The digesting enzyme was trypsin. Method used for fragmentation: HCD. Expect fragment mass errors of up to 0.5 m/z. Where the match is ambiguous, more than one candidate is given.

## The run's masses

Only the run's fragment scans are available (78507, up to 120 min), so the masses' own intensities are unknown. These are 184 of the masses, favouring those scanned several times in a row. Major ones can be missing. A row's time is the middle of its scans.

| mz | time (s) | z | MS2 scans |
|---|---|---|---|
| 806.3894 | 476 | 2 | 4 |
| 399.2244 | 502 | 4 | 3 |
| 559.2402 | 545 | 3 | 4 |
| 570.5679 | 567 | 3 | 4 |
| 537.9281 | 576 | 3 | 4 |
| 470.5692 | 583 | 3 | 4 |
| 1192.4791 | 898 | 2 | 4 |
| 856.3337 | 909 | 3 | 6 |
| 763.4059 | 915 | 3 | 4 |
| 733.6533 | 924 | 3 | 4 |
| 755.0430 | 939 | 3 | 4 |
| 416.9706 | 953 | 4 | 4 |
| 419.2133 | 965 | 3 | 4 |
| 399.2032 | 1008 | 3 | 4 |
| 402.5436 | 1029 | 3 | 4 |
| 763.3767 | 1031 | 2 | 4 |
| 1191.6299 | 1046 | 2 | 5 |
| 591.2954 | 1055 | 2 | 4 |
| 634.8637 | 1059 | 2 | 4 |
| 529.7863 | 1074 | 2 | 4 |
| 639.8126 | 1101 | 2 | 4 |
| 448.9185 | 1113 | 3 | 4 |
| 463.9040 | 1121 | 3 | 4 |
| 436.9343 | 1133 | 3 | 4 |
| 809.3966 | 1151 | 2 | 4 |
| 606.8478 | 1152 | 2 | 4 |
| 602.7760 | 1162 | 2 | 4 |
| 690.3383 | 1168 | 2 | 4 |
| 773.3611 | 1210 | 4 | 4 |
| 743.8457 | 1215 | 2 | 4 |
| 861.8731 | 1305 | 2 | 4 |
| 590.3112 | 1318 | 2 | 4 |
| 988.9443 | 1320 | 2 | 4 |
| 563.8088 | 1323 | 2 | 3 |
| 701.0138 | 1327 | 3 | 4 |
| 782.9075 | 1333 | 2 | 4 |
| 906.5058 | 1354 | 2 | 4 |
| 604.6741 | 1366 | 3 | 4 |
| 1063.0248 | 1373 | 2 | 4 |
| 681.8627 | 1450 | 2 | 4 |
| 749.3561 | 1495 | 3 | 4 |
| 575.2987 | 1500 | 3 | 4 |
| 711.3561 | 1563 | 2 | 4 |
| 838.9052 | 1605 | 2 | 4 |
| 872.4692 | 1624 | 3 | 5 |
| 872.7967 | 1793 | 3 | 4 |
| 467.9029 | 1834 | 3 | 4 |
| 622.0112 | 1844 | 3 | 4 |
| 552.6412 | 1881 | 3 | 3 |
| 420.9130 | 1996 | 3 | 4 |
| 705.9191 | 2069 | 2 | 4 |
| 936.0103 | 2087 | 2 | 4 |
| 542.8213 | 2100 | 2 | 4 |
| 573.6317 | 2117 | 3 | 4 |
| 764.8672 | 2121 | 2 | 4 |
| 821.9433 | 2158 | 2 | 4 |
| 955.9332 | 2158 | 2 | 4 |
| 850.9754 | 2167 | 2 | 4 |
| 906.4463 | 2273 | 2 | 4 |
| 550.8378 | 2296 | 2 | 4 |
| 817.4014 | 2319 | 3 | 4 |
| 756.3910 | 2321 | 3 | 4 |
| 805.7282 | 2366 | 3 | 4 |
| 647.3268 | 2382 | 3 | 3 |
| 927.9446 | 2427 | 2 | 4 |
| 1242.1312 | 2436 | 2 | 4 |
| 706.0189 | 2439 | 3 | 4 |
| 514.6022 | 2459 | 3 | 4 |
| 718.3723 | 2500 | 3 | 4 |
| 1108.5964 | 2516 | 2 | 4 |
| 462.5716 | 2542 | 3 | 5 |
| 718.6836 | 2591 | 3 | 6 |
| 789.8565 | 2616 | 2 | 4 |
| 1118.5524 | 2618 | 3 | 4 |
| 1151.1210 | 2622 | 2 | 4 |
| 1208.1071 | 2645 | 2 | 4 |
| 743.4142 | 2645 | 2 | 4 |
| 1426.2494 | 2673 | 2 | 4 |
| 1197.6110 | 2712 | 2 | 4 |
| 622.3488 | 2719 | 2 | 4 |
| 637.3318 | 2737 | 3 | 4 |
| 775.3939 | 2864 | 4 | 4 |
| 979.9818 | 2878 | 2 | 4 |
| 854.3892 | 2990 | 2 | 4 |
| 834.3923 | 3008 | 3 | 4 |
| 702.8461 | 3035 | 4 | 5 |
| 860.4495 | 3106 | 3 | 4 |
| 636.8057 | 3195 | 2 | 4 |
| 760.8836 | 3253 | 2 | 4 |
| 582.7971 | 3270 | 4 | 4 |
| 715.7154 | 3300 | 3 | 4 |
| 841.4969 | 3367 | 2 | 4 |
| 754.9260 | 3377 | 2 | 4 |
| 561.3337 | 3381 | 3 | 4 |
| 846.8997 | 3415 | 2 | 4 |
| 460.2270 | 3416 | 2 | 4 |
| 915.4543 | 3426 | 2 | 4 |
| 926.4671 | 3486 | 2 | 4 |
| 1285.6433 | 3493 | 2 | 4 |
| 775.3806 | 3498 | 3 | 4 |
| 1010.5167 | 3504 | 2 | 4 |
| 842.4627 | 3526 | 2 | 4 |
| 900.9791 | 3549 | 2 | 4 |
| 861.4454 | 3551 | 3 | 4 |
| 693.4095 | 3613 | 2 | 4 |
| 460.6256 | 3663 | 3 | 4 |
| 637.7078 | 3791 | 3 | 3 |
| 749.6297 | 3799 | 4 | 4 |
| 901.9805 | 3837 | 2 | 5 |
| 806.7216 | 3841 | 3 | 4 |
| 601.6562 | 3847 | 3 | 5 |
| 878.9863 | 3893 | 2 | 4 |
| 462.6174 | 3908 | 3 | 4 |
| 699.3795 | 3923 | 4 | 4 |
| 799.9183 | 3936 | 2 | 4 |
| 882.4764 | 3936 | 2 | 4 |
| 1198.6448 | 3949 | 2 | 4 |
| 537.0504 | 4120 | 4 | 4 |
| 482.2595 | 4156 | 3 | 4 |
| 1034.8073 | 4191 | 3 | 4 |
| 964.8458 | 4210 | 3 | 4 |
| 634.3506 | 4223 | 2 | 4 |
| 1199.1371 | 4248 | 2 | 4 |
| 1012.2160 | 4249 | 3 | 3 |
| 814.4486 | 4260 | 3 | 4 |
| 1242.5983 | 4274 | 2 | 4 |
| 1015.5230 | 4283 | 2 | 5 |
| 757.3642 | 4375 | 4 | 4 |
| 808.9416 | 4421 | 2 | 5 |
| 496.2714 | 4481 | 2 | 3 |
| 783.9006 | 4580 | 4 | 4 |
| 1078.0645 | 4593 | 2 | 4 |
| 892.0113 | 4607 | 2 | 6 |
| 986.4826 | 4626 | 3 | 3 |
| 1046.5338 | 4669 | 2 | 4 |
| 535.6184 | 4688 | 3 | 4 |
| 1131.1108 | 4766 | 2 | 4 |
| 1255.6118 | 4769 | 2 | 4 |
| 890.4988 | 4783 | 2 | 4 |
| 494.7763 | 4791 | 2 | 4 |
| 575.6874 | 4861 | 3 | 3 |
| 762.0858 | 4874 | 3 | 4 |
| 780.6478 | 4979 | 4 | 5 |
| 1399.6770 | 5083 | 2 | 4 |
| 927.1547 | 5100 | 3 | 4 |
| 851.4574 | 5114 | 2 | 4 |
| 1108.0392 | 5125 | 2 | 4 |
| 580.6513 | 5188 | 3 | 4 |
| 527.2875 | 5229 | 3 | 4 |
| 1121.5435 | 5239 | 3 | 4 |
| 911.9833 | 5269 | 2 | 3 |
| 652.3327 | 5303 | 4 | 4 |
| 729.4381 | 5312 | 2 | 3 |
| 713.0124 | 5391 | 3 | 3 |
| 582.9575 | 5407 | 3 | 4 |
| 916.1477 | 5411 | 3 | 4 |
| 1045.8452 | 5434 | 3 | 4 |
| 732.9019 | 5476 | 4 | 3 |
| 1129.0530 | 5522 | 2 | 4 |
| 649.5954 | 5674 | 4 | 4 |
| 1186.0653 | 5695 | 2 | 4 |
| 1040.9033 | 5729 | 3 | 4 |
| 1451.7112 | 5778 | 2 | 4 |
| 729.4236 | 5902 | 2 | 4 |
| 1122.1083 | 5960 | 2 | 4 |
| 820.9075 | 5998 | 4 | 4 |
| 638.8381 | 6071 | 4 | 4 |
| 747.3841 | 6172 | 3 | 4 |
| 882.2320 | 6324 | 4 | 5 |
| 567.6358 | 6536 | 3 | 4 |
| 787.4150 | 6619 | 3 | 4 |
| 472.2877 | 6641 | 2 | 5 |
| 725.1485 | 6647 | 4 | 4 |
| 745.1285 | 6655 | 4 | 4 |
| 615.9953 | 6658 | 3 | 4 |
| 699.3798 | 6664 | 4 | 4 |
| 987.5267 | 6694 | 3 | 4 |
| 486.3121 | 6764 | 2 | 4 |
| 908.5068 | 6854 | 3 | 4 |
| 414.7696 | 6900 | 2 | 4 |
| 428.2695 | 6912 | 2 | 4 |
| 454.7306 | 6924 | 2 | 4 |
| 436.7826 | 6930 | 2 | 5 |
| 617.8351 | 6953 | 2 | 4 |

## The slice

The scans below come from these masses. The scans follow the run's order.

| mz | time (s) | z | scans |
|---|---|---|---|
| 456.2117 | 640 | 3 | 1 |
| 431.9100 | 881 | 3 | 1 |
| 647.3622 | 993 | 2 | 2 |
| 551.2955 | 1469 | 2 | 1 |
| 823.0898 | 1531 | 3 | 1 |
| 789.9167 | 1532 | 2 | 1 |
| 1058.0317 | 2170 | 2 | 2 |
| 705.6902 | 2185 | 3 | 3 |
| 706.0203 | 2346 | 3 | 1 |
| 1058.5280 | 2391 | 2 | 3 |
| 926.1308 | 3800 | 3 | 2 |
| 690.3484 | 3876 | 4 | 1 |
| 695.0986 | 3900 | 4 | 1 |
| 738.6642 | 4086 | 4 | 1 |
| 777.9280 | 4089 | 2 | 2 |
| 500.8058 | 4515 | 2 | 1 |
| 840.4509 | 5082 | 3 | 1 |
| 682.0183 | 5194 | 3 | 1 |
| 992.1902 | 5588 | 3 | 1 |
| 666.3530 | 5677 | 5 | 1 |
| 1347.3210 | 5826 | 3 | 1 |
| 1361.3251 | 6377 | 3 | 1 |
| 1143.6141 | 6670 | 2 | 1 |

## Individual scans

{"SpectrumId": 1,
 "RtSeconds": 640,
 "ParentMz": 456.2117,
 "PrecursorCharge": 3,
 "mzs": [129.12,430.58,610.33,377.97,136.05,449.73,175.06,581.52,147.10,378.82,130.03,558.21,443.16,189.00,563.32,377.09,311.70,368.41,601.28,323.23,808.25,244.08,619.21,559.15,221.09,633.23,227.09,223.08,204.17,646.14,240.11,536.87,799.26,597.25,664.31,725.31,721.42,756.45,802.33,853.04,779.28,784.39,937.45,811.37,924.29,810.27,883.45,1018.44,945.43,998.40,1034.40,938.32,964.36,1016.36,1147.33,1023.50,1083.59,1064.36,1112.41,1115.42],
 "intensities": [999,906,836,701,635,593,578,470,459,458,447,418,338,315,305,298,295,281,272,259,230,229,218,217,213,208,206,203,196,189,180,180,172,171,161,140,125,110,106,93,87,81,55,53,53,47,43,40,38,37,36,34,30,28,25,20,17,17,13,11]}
Call: KGFPESYDMHR, 99%
Fragment ions: Imm-Y 136.05, y1+ 175.06, y3+ 443.16, y4+ 558.21, b10++ 597.25, b6+ 646.14, y6+ 808.25, b8+ 924.29, y7+ 937.45, y7+ isotope 938.32, y8-H2O+ 1016.36, y8+ 1034.40

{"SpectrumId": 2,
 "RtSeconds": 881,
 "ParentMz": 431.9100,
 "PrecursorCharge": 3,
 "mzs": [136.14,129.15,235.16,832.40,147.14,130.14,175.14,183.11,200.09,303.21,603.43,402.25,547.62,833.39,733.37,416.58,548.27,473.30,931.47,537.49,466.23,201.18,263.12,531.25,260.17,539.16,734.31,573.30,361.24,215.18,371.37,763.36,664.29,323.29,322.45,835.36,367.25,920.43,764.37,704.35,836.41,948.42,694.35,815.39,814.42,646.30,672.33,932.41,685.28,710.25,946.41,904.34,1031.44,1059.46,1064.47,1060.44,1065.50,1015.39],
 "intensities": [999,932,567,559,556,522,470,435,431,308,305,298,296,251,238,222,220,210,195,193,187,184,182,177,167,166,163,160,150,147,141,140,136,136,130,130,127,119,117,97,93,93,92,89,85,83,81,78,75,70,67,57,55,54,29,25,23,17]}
Call: AQYVVTRDTIK, 99%
Fragment ions: y1-H2O+ 129.15, Imm-Y 136.14, y1+ 147.14, b2+ 200.09, y2+ 260.17, y3+ 361.24, y6++ 367.25, y7++ 416.58, y8++ 466.23, y9++ 548.27, y6+ 733.37, y7-H2O+ 814.42, y7-NH3+ 815.39, y7+ 832.40, y7+ isotope 833.39, y8+ 931.47, y8+ isotope 932.41

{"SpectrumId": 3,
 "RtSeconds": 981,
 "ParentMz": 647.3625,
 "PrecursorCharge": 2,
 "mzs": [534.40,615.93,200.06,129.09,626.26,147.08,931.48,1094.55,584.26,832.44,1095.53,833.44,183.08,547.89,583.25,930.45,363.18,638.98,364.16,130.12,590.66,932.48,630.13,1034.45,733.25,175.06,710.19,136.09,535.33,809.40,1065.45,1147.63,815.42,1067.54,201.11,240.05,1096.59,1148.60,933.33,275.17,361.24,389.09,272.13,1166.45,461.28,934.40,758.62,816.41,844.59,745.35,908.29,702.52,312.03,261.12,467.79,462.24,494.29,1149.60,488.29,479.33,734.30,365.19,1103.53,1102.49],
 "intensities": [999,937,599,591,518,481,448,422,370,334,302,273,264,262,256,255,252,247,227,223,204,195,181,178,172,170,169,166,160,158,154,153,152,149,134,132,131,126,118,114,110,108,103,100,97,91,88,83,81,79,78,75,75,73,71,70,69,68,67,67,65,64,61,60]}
Same neutral mass as scan 2, in a different charge state, but 2 min later. Recurring here: scan 2's b2+, y1+, y3+, y6+, y7+, y8+ and y9++.
Call: AQYVVTRDTIK, 99%
Fragment ions: y1-H2O+ 129.09, Imm-Y 136.09, y1+ 147.08, b2-NH3+ 183.08, b2+ 200.06, y3+ 361.24, b3+ 363.18, y9++ 547.89, y6+ 733.25, y6+ isotope 734.30, y7-NH3+ 815.42, y7-NH3+ isotope 816.41, y7+ 832.44, y8+ 931.48, y8+ isotope 932.48, b9+ 1034.45, y9+ 1094.55, y9+ isotope 1095.53, b10+ 1147.63, b10+ isotope 1148.60

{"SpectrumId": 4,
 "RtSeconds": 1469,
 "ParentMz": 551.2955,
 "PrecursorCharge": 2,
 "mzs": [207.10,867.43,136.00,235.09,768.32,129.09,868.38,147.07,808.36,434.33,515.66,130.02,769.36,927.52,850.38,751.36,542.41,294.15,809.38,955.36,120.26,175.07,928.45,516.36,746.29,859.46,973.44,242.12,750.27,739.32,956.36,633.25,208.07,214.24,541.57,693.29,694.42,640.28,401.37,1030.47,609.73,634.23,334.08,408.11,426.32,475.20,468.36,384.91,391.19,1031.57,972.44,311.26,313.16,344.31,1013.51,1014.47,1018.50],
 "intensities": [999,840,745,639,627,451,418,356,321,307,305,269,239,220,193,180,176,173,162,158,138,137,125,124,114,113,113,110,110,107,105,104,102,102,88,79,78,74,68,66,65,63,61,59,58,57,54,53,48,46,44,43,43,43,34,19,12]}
Call: AYVGRFNFK, 99%
Fragment ions: y1-H2O+ 129.09, Imm-Y 136.00, y1+ 147.07, a2+ 207.10, b2+ 235.09, y2+ 294.15, b3+ 334.08, y6++ 384.91, y3+ 408.11, y7++ 434.33, y8++ 515.66, precursor-H2O++ 542.41, y5-H2O+ 693.29, y6-NH3+ 751.36, y6+ 768.32, y6+ isotope 769.36, b7+ 808.36, b7+ isotope 809.38, y7-NH3+ 850.38, y7+ 867.43, y7+ isotope 868.38, b8+ 955.36, b8+ isotope 956.36, y8-NH3+ 1013.51, y8-NH3+ isotope 1014.47, y8+ 1030.47, y8+ isotope 1031.57

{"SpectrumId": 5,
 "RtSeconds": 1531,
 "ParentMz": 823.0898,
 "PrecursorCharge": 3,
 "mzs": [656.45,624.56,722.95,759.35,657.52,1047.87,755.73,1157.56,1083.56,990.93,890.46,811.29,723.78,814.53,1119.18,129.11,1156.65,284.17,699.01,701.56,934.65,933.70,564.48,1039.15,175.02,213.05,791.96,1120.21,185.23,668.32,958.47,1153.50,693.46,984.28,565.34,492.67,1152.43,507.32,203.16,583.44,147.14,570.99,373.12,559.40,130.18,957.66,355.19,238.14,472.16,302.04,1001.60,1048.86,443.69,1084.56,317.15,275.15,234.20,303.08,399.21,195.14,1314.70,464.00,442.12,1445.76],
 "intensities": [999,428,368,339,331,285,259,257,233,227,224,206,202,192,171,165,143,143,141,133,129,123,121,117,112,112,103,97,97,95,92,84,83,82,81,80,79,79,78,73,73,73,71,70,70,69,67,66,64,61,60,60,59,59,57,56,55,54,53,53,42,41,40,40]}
Call: unknown

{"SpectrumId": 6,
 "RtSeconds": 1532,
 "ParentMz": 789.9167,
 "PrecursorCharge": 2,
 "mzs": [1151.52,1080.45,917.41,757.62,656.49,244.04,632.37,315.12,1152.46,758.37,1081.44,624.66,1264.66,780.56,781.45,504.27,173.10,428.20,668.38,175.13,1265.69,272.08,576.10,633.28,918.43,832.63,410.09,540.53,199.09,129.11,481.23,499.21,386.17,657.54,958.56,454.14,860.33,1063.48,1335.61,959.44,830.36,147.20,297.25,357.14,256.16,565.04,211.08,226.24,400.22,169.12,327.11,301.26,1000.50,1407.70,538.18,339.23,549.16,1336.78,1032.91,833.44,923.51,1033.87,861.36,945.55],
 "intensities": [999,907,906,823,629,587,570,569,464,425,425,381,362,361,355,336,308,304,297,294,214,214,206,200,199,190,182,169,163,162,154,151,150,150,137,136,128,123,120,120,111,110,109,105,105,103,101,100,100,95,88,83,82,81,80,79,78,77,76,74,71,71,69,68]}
Call: TAAALAYGLDKGTGNR, 99%
Fragment ions: b2+ 173.10, y1+ 175.13, b3+ 244.04, y2-NH3+ 272.08, b4-H2O+ 297.25, b4+ 315.12, a5+ 400.22, b5-H2O+ 410.09, b5+ 428.20, b6-H2O+ 481.23, b6+ 499.21, y5+ 504.27, y6+ 632.37, y6+ isotope 633.28, y13++ 668.38, precursor-H2O++ 780.56, y8+ 860.33, y8+ isotope 861.36, y9+ 917.41, y9+ isotope 918.43, y10-NH3+ 1063.48, y10+ 1080.45, y10+ isotope 1081.44, y11+ 1151.52, y11+ isotope 1152.46, y12+ 1264.66, y12+ isotope 1265.69, y13+ 1335.61, y13+ isotope 1336.78

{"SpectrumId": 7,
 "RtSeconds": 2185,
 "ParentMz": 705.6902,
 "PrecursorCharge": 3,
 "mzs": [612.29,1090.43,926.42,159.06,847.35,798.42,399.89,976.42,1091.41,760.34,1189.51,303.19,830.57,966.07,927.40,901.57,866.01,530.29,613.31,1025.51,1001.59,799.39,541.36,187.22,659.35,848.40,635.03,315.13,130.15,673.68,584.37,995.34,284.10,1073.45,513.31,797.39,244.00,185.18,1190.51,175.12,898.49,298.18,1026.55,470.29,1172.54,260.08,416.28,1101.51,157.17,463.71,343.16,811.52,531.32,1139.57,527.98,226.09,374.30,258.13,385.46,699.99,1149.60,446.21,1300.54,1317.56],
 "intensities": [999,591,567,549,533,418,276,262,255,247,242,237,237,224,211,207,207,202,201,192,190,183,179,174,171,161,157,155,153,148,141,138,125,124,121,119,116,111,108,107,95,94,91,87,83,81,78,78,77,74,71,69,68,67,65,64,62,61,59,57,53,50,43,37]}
Call: RIAEAAWQVNESTENIGAR, 99%
Fragment ions: y1-H2O+ 157.17, Imm-W 159.06, y1+ 175.12, y3+ 303.19, b7++ 399.89, y4+ 416.28, b8++ 463.71, b4+ 470.29, y5+ 530.29, y5+ isotope 531.32, b5+ 541.36, b6+ 612.29, b6+ isotope 613.31, b11++ 635.03, y6+ 659.35, precursor-H2O+++ 699.99, y7+ 760.34, b7+ 798.42, b7+ isotope 799.39, y8+ 847.35, y8+ isotope 848.40, b8+ 926.42, b8+ isotope 927.40, y9+ 976.42, b9+ 1025.51, b9+ isotope 1026.55, y10-NH3+ 1073.45, y10+ 1090.43, y10+ isotope 1091.41, b10+ 1139.57, y11-NH3+ 1172.54, y11+ 1189.51, y11+ isotope 1190.51, y12-NH3+ 1300.54, y12+ 1317.56

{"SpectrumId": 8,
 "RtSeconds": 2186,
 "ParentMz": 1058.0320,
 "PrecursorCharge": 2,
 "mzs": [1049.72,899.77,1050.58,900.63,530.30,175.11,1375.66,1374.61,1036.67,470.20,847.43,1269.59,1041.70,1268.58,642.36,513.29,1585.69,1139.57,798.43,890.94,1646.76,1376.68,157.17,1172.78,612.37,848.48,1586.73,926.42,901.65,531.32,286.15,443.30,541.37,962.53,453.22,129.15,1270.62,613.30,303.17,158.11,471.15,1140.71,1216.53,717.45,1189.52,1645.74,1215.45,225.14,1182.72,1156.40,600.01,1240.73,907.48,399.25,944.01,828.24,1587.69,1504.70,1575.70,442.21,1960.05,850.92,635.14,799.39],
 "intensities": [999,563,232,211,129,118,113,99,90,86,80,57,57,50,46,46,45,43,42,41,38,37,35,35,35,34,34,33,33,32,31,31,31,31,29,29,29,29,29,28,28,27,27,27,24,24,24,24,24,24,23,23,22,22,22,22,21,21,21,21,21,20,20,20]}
The same neutral mass as scan 7, at another charge and at about the same time. The peaks in common include scan 7's b7+, b8+, b10+, y1+, y3+, y5+, y8+ and y11+.
Call: RIAEAAWQVNESTENIGAR, 99%
Fragment ions: a1+ 129.15, y1-H2O+ 157.17, y1+ 175.11, y3-NH3+ 286.15, y3+ 303.17, y4-NH3+ 399.25, a4+ 442.21, b4-NH3+ 453.22, b4+ 470.20, b4+ isotope 471.15, y5+ 530.30, y5+ isotope 531.32, b5+ 541.37, b6+ 612.37, y6-NH3+ 642.36, b7+ 798.43, b7+ isotope 799.39, y8+ 847.43, y8+ isotope 848.48, b8+ 926.42, b10+ 1139.57, b10+ isotope 1140.71, y11+ 1189.52, a11+ 1240.73, b11+ 1268.58, b14+ 1585.69, b14+ isotope 1586.73, y15+ 1645.74

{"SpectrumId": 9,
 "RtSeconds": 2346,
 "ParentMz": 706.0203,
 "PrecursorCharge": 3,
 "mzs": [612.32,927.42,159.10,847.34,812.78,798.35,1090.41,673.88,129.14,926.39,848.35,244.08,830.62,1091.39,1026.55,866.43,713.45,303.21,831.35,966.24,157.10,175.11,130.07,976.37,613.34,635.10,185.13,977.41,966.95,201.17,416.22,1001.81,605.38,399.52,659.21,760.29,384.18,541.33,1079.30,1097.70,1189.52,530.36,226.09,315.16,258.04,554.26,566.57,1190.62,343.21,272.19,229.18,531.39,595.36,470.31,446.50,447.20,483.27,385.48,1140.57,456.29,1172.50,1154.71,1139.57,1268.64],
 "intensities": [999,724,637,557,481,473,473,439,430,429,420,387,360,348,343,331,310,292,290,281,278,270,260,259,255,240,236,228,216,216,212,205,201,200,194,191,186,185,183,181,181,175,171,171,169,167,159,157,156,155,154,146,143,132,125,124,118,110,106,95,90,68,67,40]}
Relative to scan 8, the neutral mass is about 0.99 Da heavier. Shared peaks include scan 8's b5+, b6+, b7+, y1+, y3+, y5+, y8+ and y11+.
Call: RIAEAAWQ[Deamidated]VNESTENIGAR, 90% or RIAEAAWQVN[Deamidated]ESTENIGAR, 5%
The site of the modification is ambiguous.
Fragment ions for the leading candidate: a1+ 129.14, y1-H2O+ 157.10, Imm-W 159.10, y1+ 175.11, y2-NH3+ 229.18, y3+ 303.21, y4+ 416.22, b4+ 470.31, y5+ 530.36, b5+ 541.33, y11++ 595.36, b6+ 612.32, b6+ isotope 613.34, y6+ 659.21, y7+ 760.29, b7+ 798.35, y8+ 847.34, b8+ 927.42, y9+ 976.37, b9+ 1026.55, y10+ 1090.41, y10+ isotope 1091.39, b10+ 1140.57, y11-NH3+ 1172.50, y11+ 1189.52, y11+ isotope 1190.62

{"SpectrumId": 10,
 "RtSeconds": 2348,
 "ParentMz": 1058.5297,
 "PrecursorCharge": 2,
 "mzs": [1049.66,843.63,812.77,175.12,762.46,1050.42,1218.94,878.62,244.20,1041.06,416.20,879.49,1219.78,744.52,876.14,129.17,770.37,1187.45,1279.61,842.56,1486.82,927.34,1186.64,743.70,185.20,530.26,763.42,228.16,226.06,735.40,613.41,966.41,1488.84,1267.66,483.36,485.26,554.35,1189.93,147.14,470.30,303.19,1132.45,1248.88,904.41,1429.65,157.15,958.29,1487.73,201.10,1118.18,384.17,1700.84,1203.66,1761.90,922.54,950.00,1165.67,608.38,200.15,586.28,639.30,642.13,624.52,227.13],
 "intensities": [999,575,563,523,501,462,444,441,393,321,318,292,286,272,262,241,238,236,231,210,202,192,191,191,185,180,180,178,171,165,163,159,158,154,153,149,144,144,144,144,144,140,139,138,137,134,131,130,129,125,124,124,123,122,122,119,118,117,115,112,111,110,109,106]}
Call: RIAEAAWQ[Deamidated]VNESTENIGAR, 40% or RIAEAAWQVNESTENIGAR at M+1, 10%
Deamidation and a 13C precursor both add about 1 Da.
Fragment ions for the leading candidate: a1+ 129.17, y1-H2O+ 157.15, y1+ 175.12, y2-H2O+ 228.16, y3+ 303.19, y4+ 416.20, b4+ 470.30, y5+ 530.26, a7+ 770.37, b8+ 927.34, precursor-H2O++ 1049.66, a13+ 1429.65, b15+ 1700.84

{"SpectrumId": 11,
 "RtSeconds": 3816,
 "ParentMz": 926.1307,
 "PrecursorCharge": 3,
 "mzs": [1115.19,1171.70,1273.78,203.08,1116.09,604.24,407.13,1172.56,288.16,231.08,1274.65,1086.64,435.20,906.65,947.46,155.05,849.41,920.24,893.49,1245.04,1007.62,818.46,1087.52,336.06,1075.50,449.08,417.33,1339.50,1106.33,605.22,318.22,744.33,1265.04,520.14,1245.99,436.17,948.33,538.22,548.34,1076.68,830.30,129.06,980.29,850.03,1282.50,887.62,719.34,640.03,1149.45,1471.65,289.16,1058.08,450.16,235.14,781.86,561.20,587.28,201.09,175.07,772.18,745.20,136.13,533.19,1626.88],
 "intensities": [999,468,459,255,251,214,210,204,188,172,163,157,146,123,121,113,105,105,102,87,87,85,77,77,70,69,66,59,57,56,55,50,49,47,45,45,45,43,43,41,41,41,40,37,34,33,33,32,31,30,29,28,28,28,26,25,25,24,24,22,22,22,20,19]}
Call: VMGFIGGTSDRPAPISDKEVDAIMNR, 99%
Fragment ions: y1+ 175.07, a2+ 203.08, b2+ 231.08, b3+ 288.16, a4+ 407.13, b4+ 435.20, b4+ isotope 436.17, y4+ 533.19, y9++ 538.22, b5+ 548.34, b11++ 561.20, y5+ 604.24, y6+ 719.34, y13++ 744.33, y7+ 818.46, y24+++ 849.41, y25+++ 893.49, y16++ or b18-H2O++ 906.65, precursor-H2O+++ 920.24, y8+ 947.46, y8+ isotope 948.33, y18++ 1007.62, y19++ 1058.08, y9+ 1075.50, y9+ isotope 1076.68, y20++ 1086.64, y21++ 1115.19, y22++ 1171.70, y23++ or b24++ 1245.04, y24++ 1273.78

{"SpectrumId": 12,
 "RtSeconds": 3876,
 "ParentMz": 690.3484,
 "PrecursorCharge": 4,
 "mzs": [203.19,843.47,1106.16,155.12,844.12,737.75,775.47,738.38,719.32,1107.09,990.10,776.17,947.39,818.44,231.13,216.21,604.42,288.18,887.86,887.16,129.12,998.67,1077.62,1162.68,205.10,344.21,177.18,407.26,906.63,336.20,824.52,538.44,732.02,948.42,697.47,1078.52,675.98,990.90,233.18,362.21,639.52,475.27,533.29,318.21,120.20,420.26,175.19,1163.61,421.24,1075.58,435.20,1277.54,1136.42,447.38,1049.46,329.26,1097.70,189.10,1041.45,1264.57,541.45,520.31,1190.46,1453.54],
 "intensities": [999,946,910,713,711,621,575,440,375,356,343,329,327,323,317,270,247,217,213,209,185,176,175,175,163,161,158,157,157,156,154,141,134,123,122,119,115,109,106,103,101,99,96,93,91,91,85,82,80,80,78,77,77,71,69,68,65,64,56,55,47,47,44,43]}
Compared with scan 11, this peptide measures about 18.01 Da lighter. The peaks in common include that scan's b4+, y1+, y4+, y5+, y6+, y7+, y9+ and y9++. Moved by the same mass, divided by the ion's charge: scan 11's y18++ to 998.67, y19++ to 1049.46, y20++ to 1077.62, y21++ to 1106.16, y22++ to 1162.68.
Call: VMGFIGGTSD[Dehydrated]RPAPISDKEVDAIMNR, 60% or VMGFIGGTS[Dehydrated]DRPAPISDKEVDAIMNR, 20%
The site of the modification is ambiguous.
Fragment ions for the leading candidate: Imm-F 120.20, y1+ 175.19, a2+ 203.19, b2+ 231.13, b3+ 288.18, a4+ 407.26, y3+ 420.26, b4+ 435.20, y4+ 533.29, y9++ 538.44, y5+ 604.42, y11++ 639.52, b14-H2O++ 675.98, y6+ 719.32, y21+++ 737.75, y22+++ 775.47, y7+ 818.44, y23+++ or b24+++ 824.52, y24+++ 843.47, y25+++ 887.16, y16++ or b18++ 906.63, b10+ or y8+ 947.39, y18++ 998.67, y19++ 1049.46, y9+ 1075.58, y20++ 1077.62, y21++ 1106.16, y22++ 1162.68, y10+ 1190.46, y24++ 1264.57, y11+ 1277.54

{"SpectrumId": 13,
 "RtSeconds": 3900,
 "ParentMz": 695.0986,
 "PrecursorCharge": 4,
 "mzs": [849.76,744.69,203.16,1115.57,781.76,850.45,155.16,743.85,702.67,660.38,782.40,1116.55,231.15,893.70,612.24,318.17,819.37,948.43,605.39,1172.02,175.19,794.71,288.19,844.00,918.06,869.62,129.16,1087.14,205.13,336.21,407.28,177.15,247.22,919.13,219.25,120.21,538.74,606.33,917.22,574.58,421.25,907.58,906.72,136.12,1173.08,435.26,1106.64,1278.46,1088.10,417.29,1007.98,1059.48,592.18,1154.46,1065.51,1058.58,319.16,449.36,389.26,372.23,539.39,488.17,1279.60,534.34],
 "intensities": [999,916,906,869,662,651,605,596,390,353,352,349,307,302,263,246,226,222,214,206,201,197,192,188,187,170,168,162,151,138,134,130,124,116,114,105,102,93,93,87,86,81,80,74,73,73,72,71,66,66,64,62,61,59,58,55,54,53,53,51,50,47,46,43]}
Relative to scan 11, the neutral mass is about 1.00 Da heavier. The peaks in common include scan 11's b3+, b4+, y1+, y18++, y21++, y22++, y24+++ and y25+++.
Call: VMGFIGGTSDRPAPISDKEVDAIMN[Deamidated]R, 95%
Fragment ions: Imm-F 120.21, y1+ 175.19, a2+ 203.16, b2+ 231.15, b3+ 288.19, a4+ 407.28, b4-H2O+ 417.29, y3+ 421.25, b4+ 435.26, y4+ 534.34, y9++ 538.74, y5+ or b6+ 605.39, y22+++ 781.76, y7+ 819.37, y24+++ 849.76, b9+ 850.45, y25+++ 893.70, b18-H2O++ or y16++ 906.72, y8+ 948.43, y18++ 1007.98, y9-NH3+ 1059.48, y20++ or b21++ 1087.14, y21-H2O++ 1106.64, y21++ 1115.57, y22++ 1172.02

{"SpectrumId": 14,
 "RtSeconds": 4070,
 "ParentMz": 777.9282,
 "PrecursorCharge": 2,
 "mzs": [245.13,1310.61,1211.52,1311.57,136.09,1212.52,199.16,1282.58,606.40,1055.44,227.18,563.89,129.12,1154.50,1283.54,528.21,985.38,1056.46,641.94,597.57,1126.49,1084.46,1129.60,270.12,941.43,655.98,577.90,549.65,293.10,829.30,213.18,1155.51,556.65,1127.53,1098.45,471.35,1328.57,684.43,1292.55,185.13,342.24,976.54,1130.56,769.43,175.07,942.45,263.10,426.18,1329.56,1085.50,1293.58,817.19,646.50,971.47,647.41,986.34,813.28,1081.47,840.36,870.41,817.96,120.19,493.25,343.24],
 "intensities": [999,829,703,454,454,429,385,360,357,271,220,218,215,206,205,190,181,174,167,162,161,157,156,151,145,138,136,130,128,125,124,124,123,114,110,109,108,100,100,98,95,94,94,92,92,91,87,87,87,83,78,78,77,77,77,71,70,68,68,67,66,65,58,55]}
Call: LLDEGRAGENVGVLL, 99%
Fragment ions: a2+ 199.16, b2+ 227.18, y2+ 245.13, b3+ 342.24, b9++ or b4+ 471.35, b5+ 528.21, b11++ 577.90, b12++ 606.40, b13++ or y13-H2O++ 655.98, b6+ 684.43, b9+ 941.43, b9+ isotope 942.45, b10+ 1055.44, b10+ isotope 1056.46, y11+ 1084.46, y11+ isotope 1085.50, a11+ 1126.49, b11+ 1154.50, b11+ isotope 1155.51, b12+ 1211.52, b12+ isotope 1212.52, a13+ 1282.58, b13-H2O+ 1292.55, b13+ 1310.61, b13+ isotope 1311.57, y13+ 1328.57, y13+ isotope 1329.56

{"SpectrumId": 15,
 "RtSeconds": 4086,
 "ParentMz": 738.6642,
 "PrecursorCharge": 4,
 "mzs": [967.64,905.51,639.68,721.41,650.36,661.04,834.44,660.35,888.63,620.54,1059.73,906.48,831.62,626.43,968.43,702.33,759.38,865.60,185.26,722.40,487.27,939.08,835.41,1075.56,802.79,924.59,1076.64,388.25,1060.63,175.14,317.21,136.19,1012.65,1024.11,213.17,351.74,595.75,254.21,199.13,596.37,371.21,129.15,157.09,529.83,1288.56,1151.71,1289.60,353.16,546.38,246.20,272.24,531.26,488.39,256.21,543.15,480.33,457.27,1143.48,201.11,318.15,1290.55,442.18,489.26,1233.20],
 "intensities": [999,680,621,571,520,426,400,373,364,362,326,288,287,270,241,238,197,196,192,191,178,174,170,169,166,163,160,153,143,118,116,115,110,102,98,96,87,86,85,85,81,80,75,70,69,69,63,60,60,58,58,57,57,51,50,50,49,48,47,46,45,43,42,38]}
Call: no peptide assigned

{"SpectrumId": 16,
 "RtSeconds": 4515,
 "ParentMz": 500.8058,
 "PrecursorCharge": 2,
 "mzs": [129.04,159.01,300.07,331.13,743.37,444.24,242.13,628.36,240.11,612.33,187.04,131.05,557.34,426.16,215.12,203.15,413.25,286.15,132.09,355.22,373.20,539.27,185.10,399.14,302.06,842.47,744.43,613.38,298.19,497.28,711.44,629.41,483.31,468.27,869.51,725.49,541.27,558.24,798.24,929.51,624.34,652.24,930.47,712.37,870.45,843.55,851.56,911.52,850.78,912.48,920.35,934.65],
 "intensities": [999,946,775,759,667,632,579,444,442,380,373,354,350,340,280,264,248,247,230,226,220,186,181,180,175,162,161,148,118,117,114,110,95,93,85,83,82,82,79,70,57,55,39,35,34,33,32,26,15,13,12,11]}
Call: ASVDAILKAL, 99%
Fragment ions: a2+ 131.05, b2+ 159.01, y2-H2O+ 185.10, y2+ 203.15, b3-H2O+ 240.11, y3+ 331.13, b4-H2O+ 355.22, b4+ 373.20, b5-H2O+ or y4-H2O+ 426.16, y4+ 444.24, b6-H2O+ 539.27, y5+ 557.34, y5+ isotope 558.24, y6+ 628.36, y6+ isotope 629.41, b7-H2O+ 652.24, y7+ 743.37, y7+ isotope 744.43, y8+ 842.47, y8+ isotope 843.55, b9-H2O+ 851.56, b9+ 869.51, b9+ isotope 870.45, y9-H2O+ 911.52, y9+ 929.51, y9+ isotope 930.47

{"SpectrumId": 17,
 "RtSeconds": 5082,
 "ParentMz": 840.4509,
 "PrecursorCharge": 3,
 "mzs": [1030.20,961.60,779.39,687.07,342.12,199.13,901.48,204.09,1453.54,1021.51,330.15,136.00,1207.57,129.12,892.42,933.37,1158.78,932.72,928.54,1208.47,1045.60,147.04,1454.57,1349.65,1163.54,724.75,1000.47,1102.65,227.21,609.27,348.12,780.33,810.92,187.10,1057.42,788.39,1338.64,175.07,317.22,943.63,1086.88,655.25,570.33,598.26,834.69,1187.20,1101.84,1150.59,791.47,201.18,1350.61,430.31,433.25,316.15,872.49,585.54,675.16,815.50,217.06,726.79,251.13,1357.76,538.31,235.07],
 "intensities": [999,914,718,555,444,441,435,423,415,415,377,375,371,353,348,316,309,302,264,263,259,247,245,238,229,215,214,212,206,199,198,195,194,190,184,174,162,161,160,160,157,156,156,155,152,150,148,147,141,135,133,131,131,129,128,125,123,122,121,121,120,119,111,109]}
Call: FSIIHGPFSALGEYVAERDLIGK, 99%
Fragment ions: y1-H2O+ 129.12, Imm-Y 136.00, y1+ 147.04, y2-NH3+ 187.10, y2+ 204.09, b2-H2O+ 217.06, b2+ 235.07, y3+ 317.22, b3-H2O+ 330.15, b3+ 348.12, y4+ 430.31, a4+ 433.25, a5+ 570.33, b5+ 598.26, b6+ 655.25, y12++ 675.16, y19+++ 687.07, y20+++ 724.75, y22+++ 791.47, y15++ 810.92, precursor-H2O+++ 834.69, y8+ 901.48, y17++ 933.37, y18++ 961.60, y9+ 1000.47, y19++ 1030.20, b19++ 1045.60, b10+ 1057.42, y20++ 1086.88, b21++ 1158.78, y10+ 1163.54, b22++ 1187.20, b13-H2O+ 1338.64, y12+ 1349.65, y12+ isotope 1350.61

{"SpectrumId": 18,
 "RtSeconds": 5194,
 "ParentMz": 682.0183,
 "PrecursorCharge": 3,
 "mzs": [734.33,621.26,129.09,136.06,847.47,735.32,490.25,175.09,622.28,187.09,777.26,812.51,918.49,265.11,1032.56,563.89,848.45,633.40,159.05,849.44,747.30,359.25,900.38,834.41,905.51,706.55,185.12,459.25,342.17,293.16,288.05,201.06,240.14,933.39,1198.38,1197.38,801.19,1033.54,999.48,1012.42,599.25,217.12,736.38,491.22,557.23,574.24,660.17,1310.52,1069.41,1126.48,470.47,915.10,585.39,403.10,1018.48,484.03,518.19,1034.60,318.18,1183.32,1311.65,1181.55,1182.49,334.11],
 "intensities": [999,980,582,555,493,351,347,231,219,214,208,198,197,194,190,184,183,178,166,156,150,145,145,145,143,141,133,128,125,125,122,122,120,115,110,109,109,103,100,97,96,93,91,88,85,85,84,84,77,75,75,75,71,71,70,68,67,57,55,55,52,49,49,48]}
Call: YEKPPFSYNALIMMAIR, 99%
Fragment ions: Imm-Y 136.06, y1+ 175.09, a2+ 265.11, y2+ 288.05, b2+ 293.16, y3-NH3+ 342.17, y3+ 359.25, b3-H2O+ 403.10, y4+ 490.25, y4+ isotope 491.22, b4+ 518.19, b9++ 563.89, b10++ 599.25, y5+ 621.26, y5+ isotope 622.28, y12-H2O++ 706.55, y6+ 734.33, y6+ isotope 735.32, y14++ 812.51, b14-H2O++ 834.41, y7+ 847.47, y7+ isotope 848.45, y8+ 918.49, b8+ 1012.42, y9+ 1032.56, y9+ isotope 1033.54, b9+ 1126.48, b10+ 1197.38, b11+ 1310.52, b11+ isotope 1311.65

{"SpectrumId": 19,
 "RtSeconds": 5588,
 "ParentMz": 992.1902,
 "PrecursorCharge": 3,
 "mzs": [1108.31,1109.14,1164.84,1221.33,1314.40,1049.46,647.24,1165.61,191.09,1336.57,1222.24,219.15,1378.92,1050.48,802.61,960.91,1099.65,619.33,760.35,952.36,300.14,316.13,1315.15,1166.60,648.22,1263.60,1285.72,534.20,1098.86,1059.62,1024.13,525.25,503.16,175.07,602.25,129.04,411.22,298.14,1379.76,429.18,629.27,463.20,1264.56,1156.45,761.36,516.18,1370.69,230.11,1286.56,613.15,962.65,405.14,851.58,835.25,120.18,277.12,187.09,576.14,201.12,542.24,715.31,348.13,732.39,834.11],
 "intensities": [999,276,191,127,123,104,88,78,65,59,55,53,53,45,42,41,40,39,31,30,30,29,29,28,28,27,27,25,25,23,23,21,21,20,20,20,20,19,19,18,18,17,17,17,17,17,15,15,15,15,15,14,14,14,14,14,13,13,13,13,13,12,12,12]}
Call: AFEGELIPASQIDRLATLPTYEEAIAR, 99%
Fragment ions: y1+ 175.07, a2+ 191.09, b2+ 219.15, b3+ 348.13, b4+ 405.14, y9++ 525.25, b5+ 534.20, a6+ 619.33, b6+ 647.24, b6+ isotope 648.22, b7+ 760.35, b7+ isotope 761.36, y14++ 802.61, y8+ 952.36, y18++ 1024.13, y9+ 1049.46, y19++ 1059.62, y20++ 1108.31, y21++ 1164.84, y22++ 1221.33, y11+ 1263.60, y11+ isotope 1264.56, y23++ 1285.72, y24++ 1314.40, y25++ 1378.92

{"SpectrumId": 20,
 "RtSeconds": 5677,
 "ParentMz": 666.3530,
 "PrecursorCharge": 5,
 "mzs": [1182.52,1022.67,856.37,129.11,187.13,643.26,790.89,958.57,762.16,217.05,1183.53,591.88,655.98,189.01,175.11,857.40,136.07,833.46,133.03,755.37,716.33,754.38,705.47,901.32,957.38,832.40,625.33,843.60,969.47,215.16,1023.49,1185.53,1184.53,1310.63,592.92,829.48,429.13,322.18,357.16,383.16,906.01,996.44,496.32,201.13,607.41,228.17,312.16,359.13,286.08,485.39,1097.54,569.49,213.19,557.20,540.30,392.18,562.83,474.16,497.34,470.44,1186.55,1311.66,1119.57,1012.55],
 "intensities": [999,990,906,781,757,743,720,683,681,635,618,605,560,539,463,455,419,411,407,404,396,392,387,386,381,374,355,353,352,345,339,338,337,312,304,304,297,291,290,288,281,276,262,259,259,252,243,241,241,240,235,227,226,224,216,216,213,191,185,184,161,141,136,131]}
Call: DTLTDK[Trimethyl]IAGLDVGADDYLVKPFALEELHAR, 85%
Fragment ions: Imm-Y 136.07, y1+ 175.11, a2+ 189.01, b2+ 217.05, y2-H2O+ 228.17, b3-H2O+ 312.16, b6++ 359.13, y3+ 383.16, y4+ 496.32, y10++ 591.88, y5+ 625.33, y11++ 655.98, y12++ 705.47, b6+ 716.33, y6+ 754.38, b7+ 829.48, y14++ 843.60, y15++ 901.32, b9+ 957.38, y16++ 958.57, y18++ 1022.67, y10+ 1182.52, y10+ isotope 1183.53, b11+ 1185.53, b11+ isotope 1186.55, y11+ 1310.63, y11+ isotope 1311.66

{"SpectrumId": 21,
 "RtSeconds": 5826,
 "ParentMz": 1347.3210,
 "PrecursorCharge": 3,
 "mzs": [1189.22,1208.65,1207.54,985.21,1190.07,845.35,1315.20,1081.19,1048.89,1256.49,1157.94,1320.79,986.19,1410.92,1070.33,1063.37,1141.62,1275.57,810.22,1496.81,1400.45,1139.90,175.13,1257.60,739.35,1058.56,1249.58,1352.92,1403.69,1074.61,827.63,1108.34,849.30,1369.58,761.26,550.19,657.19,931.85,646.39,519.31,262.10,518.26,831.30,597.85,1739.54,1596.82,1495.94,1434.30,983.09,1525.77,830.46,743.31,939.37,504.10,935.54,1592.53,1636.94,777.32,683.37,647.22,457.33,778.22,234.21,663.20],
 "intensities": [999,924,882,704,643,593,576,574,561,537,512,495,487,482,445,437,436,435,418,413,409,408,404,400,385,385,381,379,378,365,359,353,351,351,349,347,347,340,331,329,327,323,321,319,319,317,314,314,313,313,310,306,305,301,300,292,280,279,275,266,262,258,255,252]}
Call: SSFNNINASISSIN[Deamidated]AYKQAVVSAQSSLDAMEAGYSVGTR at M+1, 50% or SSFNNINASISSINAYKQAVVSAQSSLDAMEAGYSVGTR at M+2, 20% or SSFNNINASISSINAYKQAVVSAQ[Deamidated]SSLDAMEAGYSVGTR at M+1, 10% or SSFNNINASISSINAYKQ[Deamidated]AVVSAQSSLDAMEAGYSVGTR at M+1, 5%
Deamidation and a 13C precursor both add about 1 Da.
Fragment ions for the leading candidate: y1+ or b2+ 175.13, y5+ 519.31, b5+ 550.19, b6+ 663.20, y7+ 739.35, b7+ 777.32, y8+ 810.22, b9+ 935.54, y9+ 939.37, y10+ 1070.33, y11+ 1141.62, y12+ 1256.49, y12+ isotope 1257.60, y26++ 1352.92, y13+ 1369.58

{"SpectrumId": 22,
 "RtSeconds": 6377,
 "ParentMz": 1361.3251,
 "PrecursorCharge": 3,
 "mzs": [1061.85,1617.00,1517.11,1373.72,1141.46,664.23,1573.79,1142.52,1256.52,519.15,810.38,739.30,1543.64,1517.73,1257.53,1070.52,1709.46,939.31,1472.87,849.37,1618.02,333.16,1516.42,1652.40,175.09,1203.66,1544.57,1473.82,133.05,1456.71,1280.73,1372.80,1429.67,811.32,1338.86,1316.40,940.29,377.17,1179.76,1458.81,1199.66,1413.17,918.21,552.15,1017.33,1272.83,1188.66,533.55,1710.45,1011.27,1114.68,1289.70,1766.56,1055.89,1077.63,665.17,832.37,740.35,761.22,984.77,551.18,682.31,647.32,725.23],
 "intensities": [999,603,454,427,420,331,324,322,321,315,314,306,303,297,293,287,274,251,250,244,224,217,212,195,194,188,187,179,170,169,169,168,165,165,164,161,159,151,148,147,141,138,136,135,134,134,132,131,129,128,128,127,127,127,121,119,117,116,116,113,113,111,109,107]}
Call: SSFNNINASISSINAYKQAVVS[Formyl]AQSSLDAM[Oxidation]EAGYSVGTR, 15% or SSFNNINASISSINAYKQAVVSAQS[Formyl]SLDAM[Oxidation]EAGYSVGTR, 15%
The site of the modification is ambiguous.
Fragment ions for the leading candidate: y1+ or b2+ 175.09, y3+ 333.16, y5+ 519.15, y6+ 682.31, y7+ 739.30, y7+ isotope 740.35, y8+ 810.38, y8+ isotope 811.32, y9+ 939.31, y9+ isotope 940.29, b20++ 1055.89, y24-H2O++ 1272.83, y29++ 1517.73

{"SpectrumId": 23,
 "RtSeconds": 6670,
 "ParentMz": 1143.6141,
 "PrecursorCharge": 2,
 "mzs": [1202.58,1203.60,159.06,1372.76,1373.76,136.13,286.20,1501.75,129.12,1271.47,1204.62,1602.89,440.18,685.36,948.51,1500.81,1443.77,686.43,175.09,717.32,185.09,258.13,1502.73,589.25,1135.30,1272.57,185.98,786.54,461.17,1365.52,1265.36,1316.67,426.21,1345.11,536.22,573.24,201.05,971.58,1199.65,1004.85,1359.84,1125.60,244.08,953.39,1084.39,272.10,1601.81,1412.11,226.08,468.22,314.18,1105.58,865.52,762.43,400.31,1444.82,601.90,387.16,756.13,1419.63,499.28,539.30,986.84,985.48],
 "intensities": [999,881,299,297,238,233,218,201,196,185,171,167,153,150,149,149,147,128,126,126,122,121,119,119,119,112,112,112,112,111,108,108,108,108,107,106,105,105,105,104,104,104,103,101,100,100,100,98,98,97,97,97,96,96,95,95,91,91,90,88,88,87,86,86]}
Call: VWLSAQTGAGIPQLFQALTER, 99%
Fragment ions: Imm-W 159.06, y1+ 175.09, a2+ 258.13, b2+ 286.20, y3-H2O+ 387.16, b4-H2O+ 468.22, b5-H2O+ 539.30, y5+ 589.25, y10++ 601.90, b6+ 685.36, y6+ 717.32, b7+ 786.54, y16++ 865.52, b10-H2O+ 953.39, b10+ 971.58, y9+ 1105.58, y10+ 1202.58, y10+ isotope 1203.60, y12+ 1372.76, y12+ isotope 1373.76, y13+ 1443.77, y13+ isotope 1444.82, y14+ 1500.81, y15+ 1601.81

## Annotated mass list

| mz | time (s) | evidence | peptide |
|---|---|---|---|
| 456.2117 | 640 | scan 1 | KGFPESYDMHR |
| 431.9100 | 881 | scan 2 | AQYVVTRDTIK |
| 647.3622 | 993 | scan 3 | AQYVVTRDTIK |
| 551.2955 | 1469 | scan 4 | AYVGRFNFK |
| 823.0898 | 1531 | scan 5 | unlabelled |
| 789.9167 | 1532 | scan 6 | TAAALAYGLDKGTGNR |
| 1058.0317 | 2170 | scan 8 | RIAEAAWQVNESTENIGAR |
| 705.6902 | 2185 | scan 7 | RIAEAAWQVNESTENIGAR |
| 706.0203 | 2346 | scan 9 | RIAEAAWQ[Deamidated]VNESTENIGAR (site uncertain) |
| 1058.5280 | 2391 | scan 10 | RIAEAAWQ[Deamidated]VNESTENIGAR (only a guess) |
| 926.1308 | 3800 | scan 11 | VMGFIGGTSDRPAPISDKEVDAIMNR |
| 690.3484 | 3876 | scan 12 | VMGFIGGTSD[Dehydrated]RPAPISDKEVDAIMNR (uncertain) |
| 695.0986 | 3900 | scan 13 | VMGFIGGTSDRPAPISDKEVDAIMN[Deamidated]R |
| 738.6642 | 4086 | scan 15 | unlabelled |
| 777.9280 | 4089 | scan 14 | LLDEGRAGENVGVLL |
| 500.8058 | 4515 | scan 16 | ASVDAILKAL |
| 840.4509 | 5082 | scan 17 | FSIIHGPFSALGEYVAERDLIGK |
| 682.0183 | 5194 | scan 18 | YEKPPFSYNALIMMAIR |
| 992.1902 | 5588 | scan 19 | AFEGELIPASQIDRLATLPTYEEAIAR |
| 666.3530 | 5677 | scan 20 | DTLTDK[Trimethyl]IAGLDVGADDYLVKPFALEELHAR |
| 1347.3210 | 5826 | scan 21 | SSFNNINASISSIN[Deamidated]AYKQAVVSAQSSLDAMEAGYSVGTR at M+1 (uncertain) |
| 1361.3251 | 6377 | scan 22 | SSFNNINASISSINAYKQAVVS[Formyl]AQSSLDAM[Oxidation]EAGYSVGTR (only a guess) |
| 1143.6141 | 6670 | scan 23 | VWLSAQTGAGIPQLFQALTER |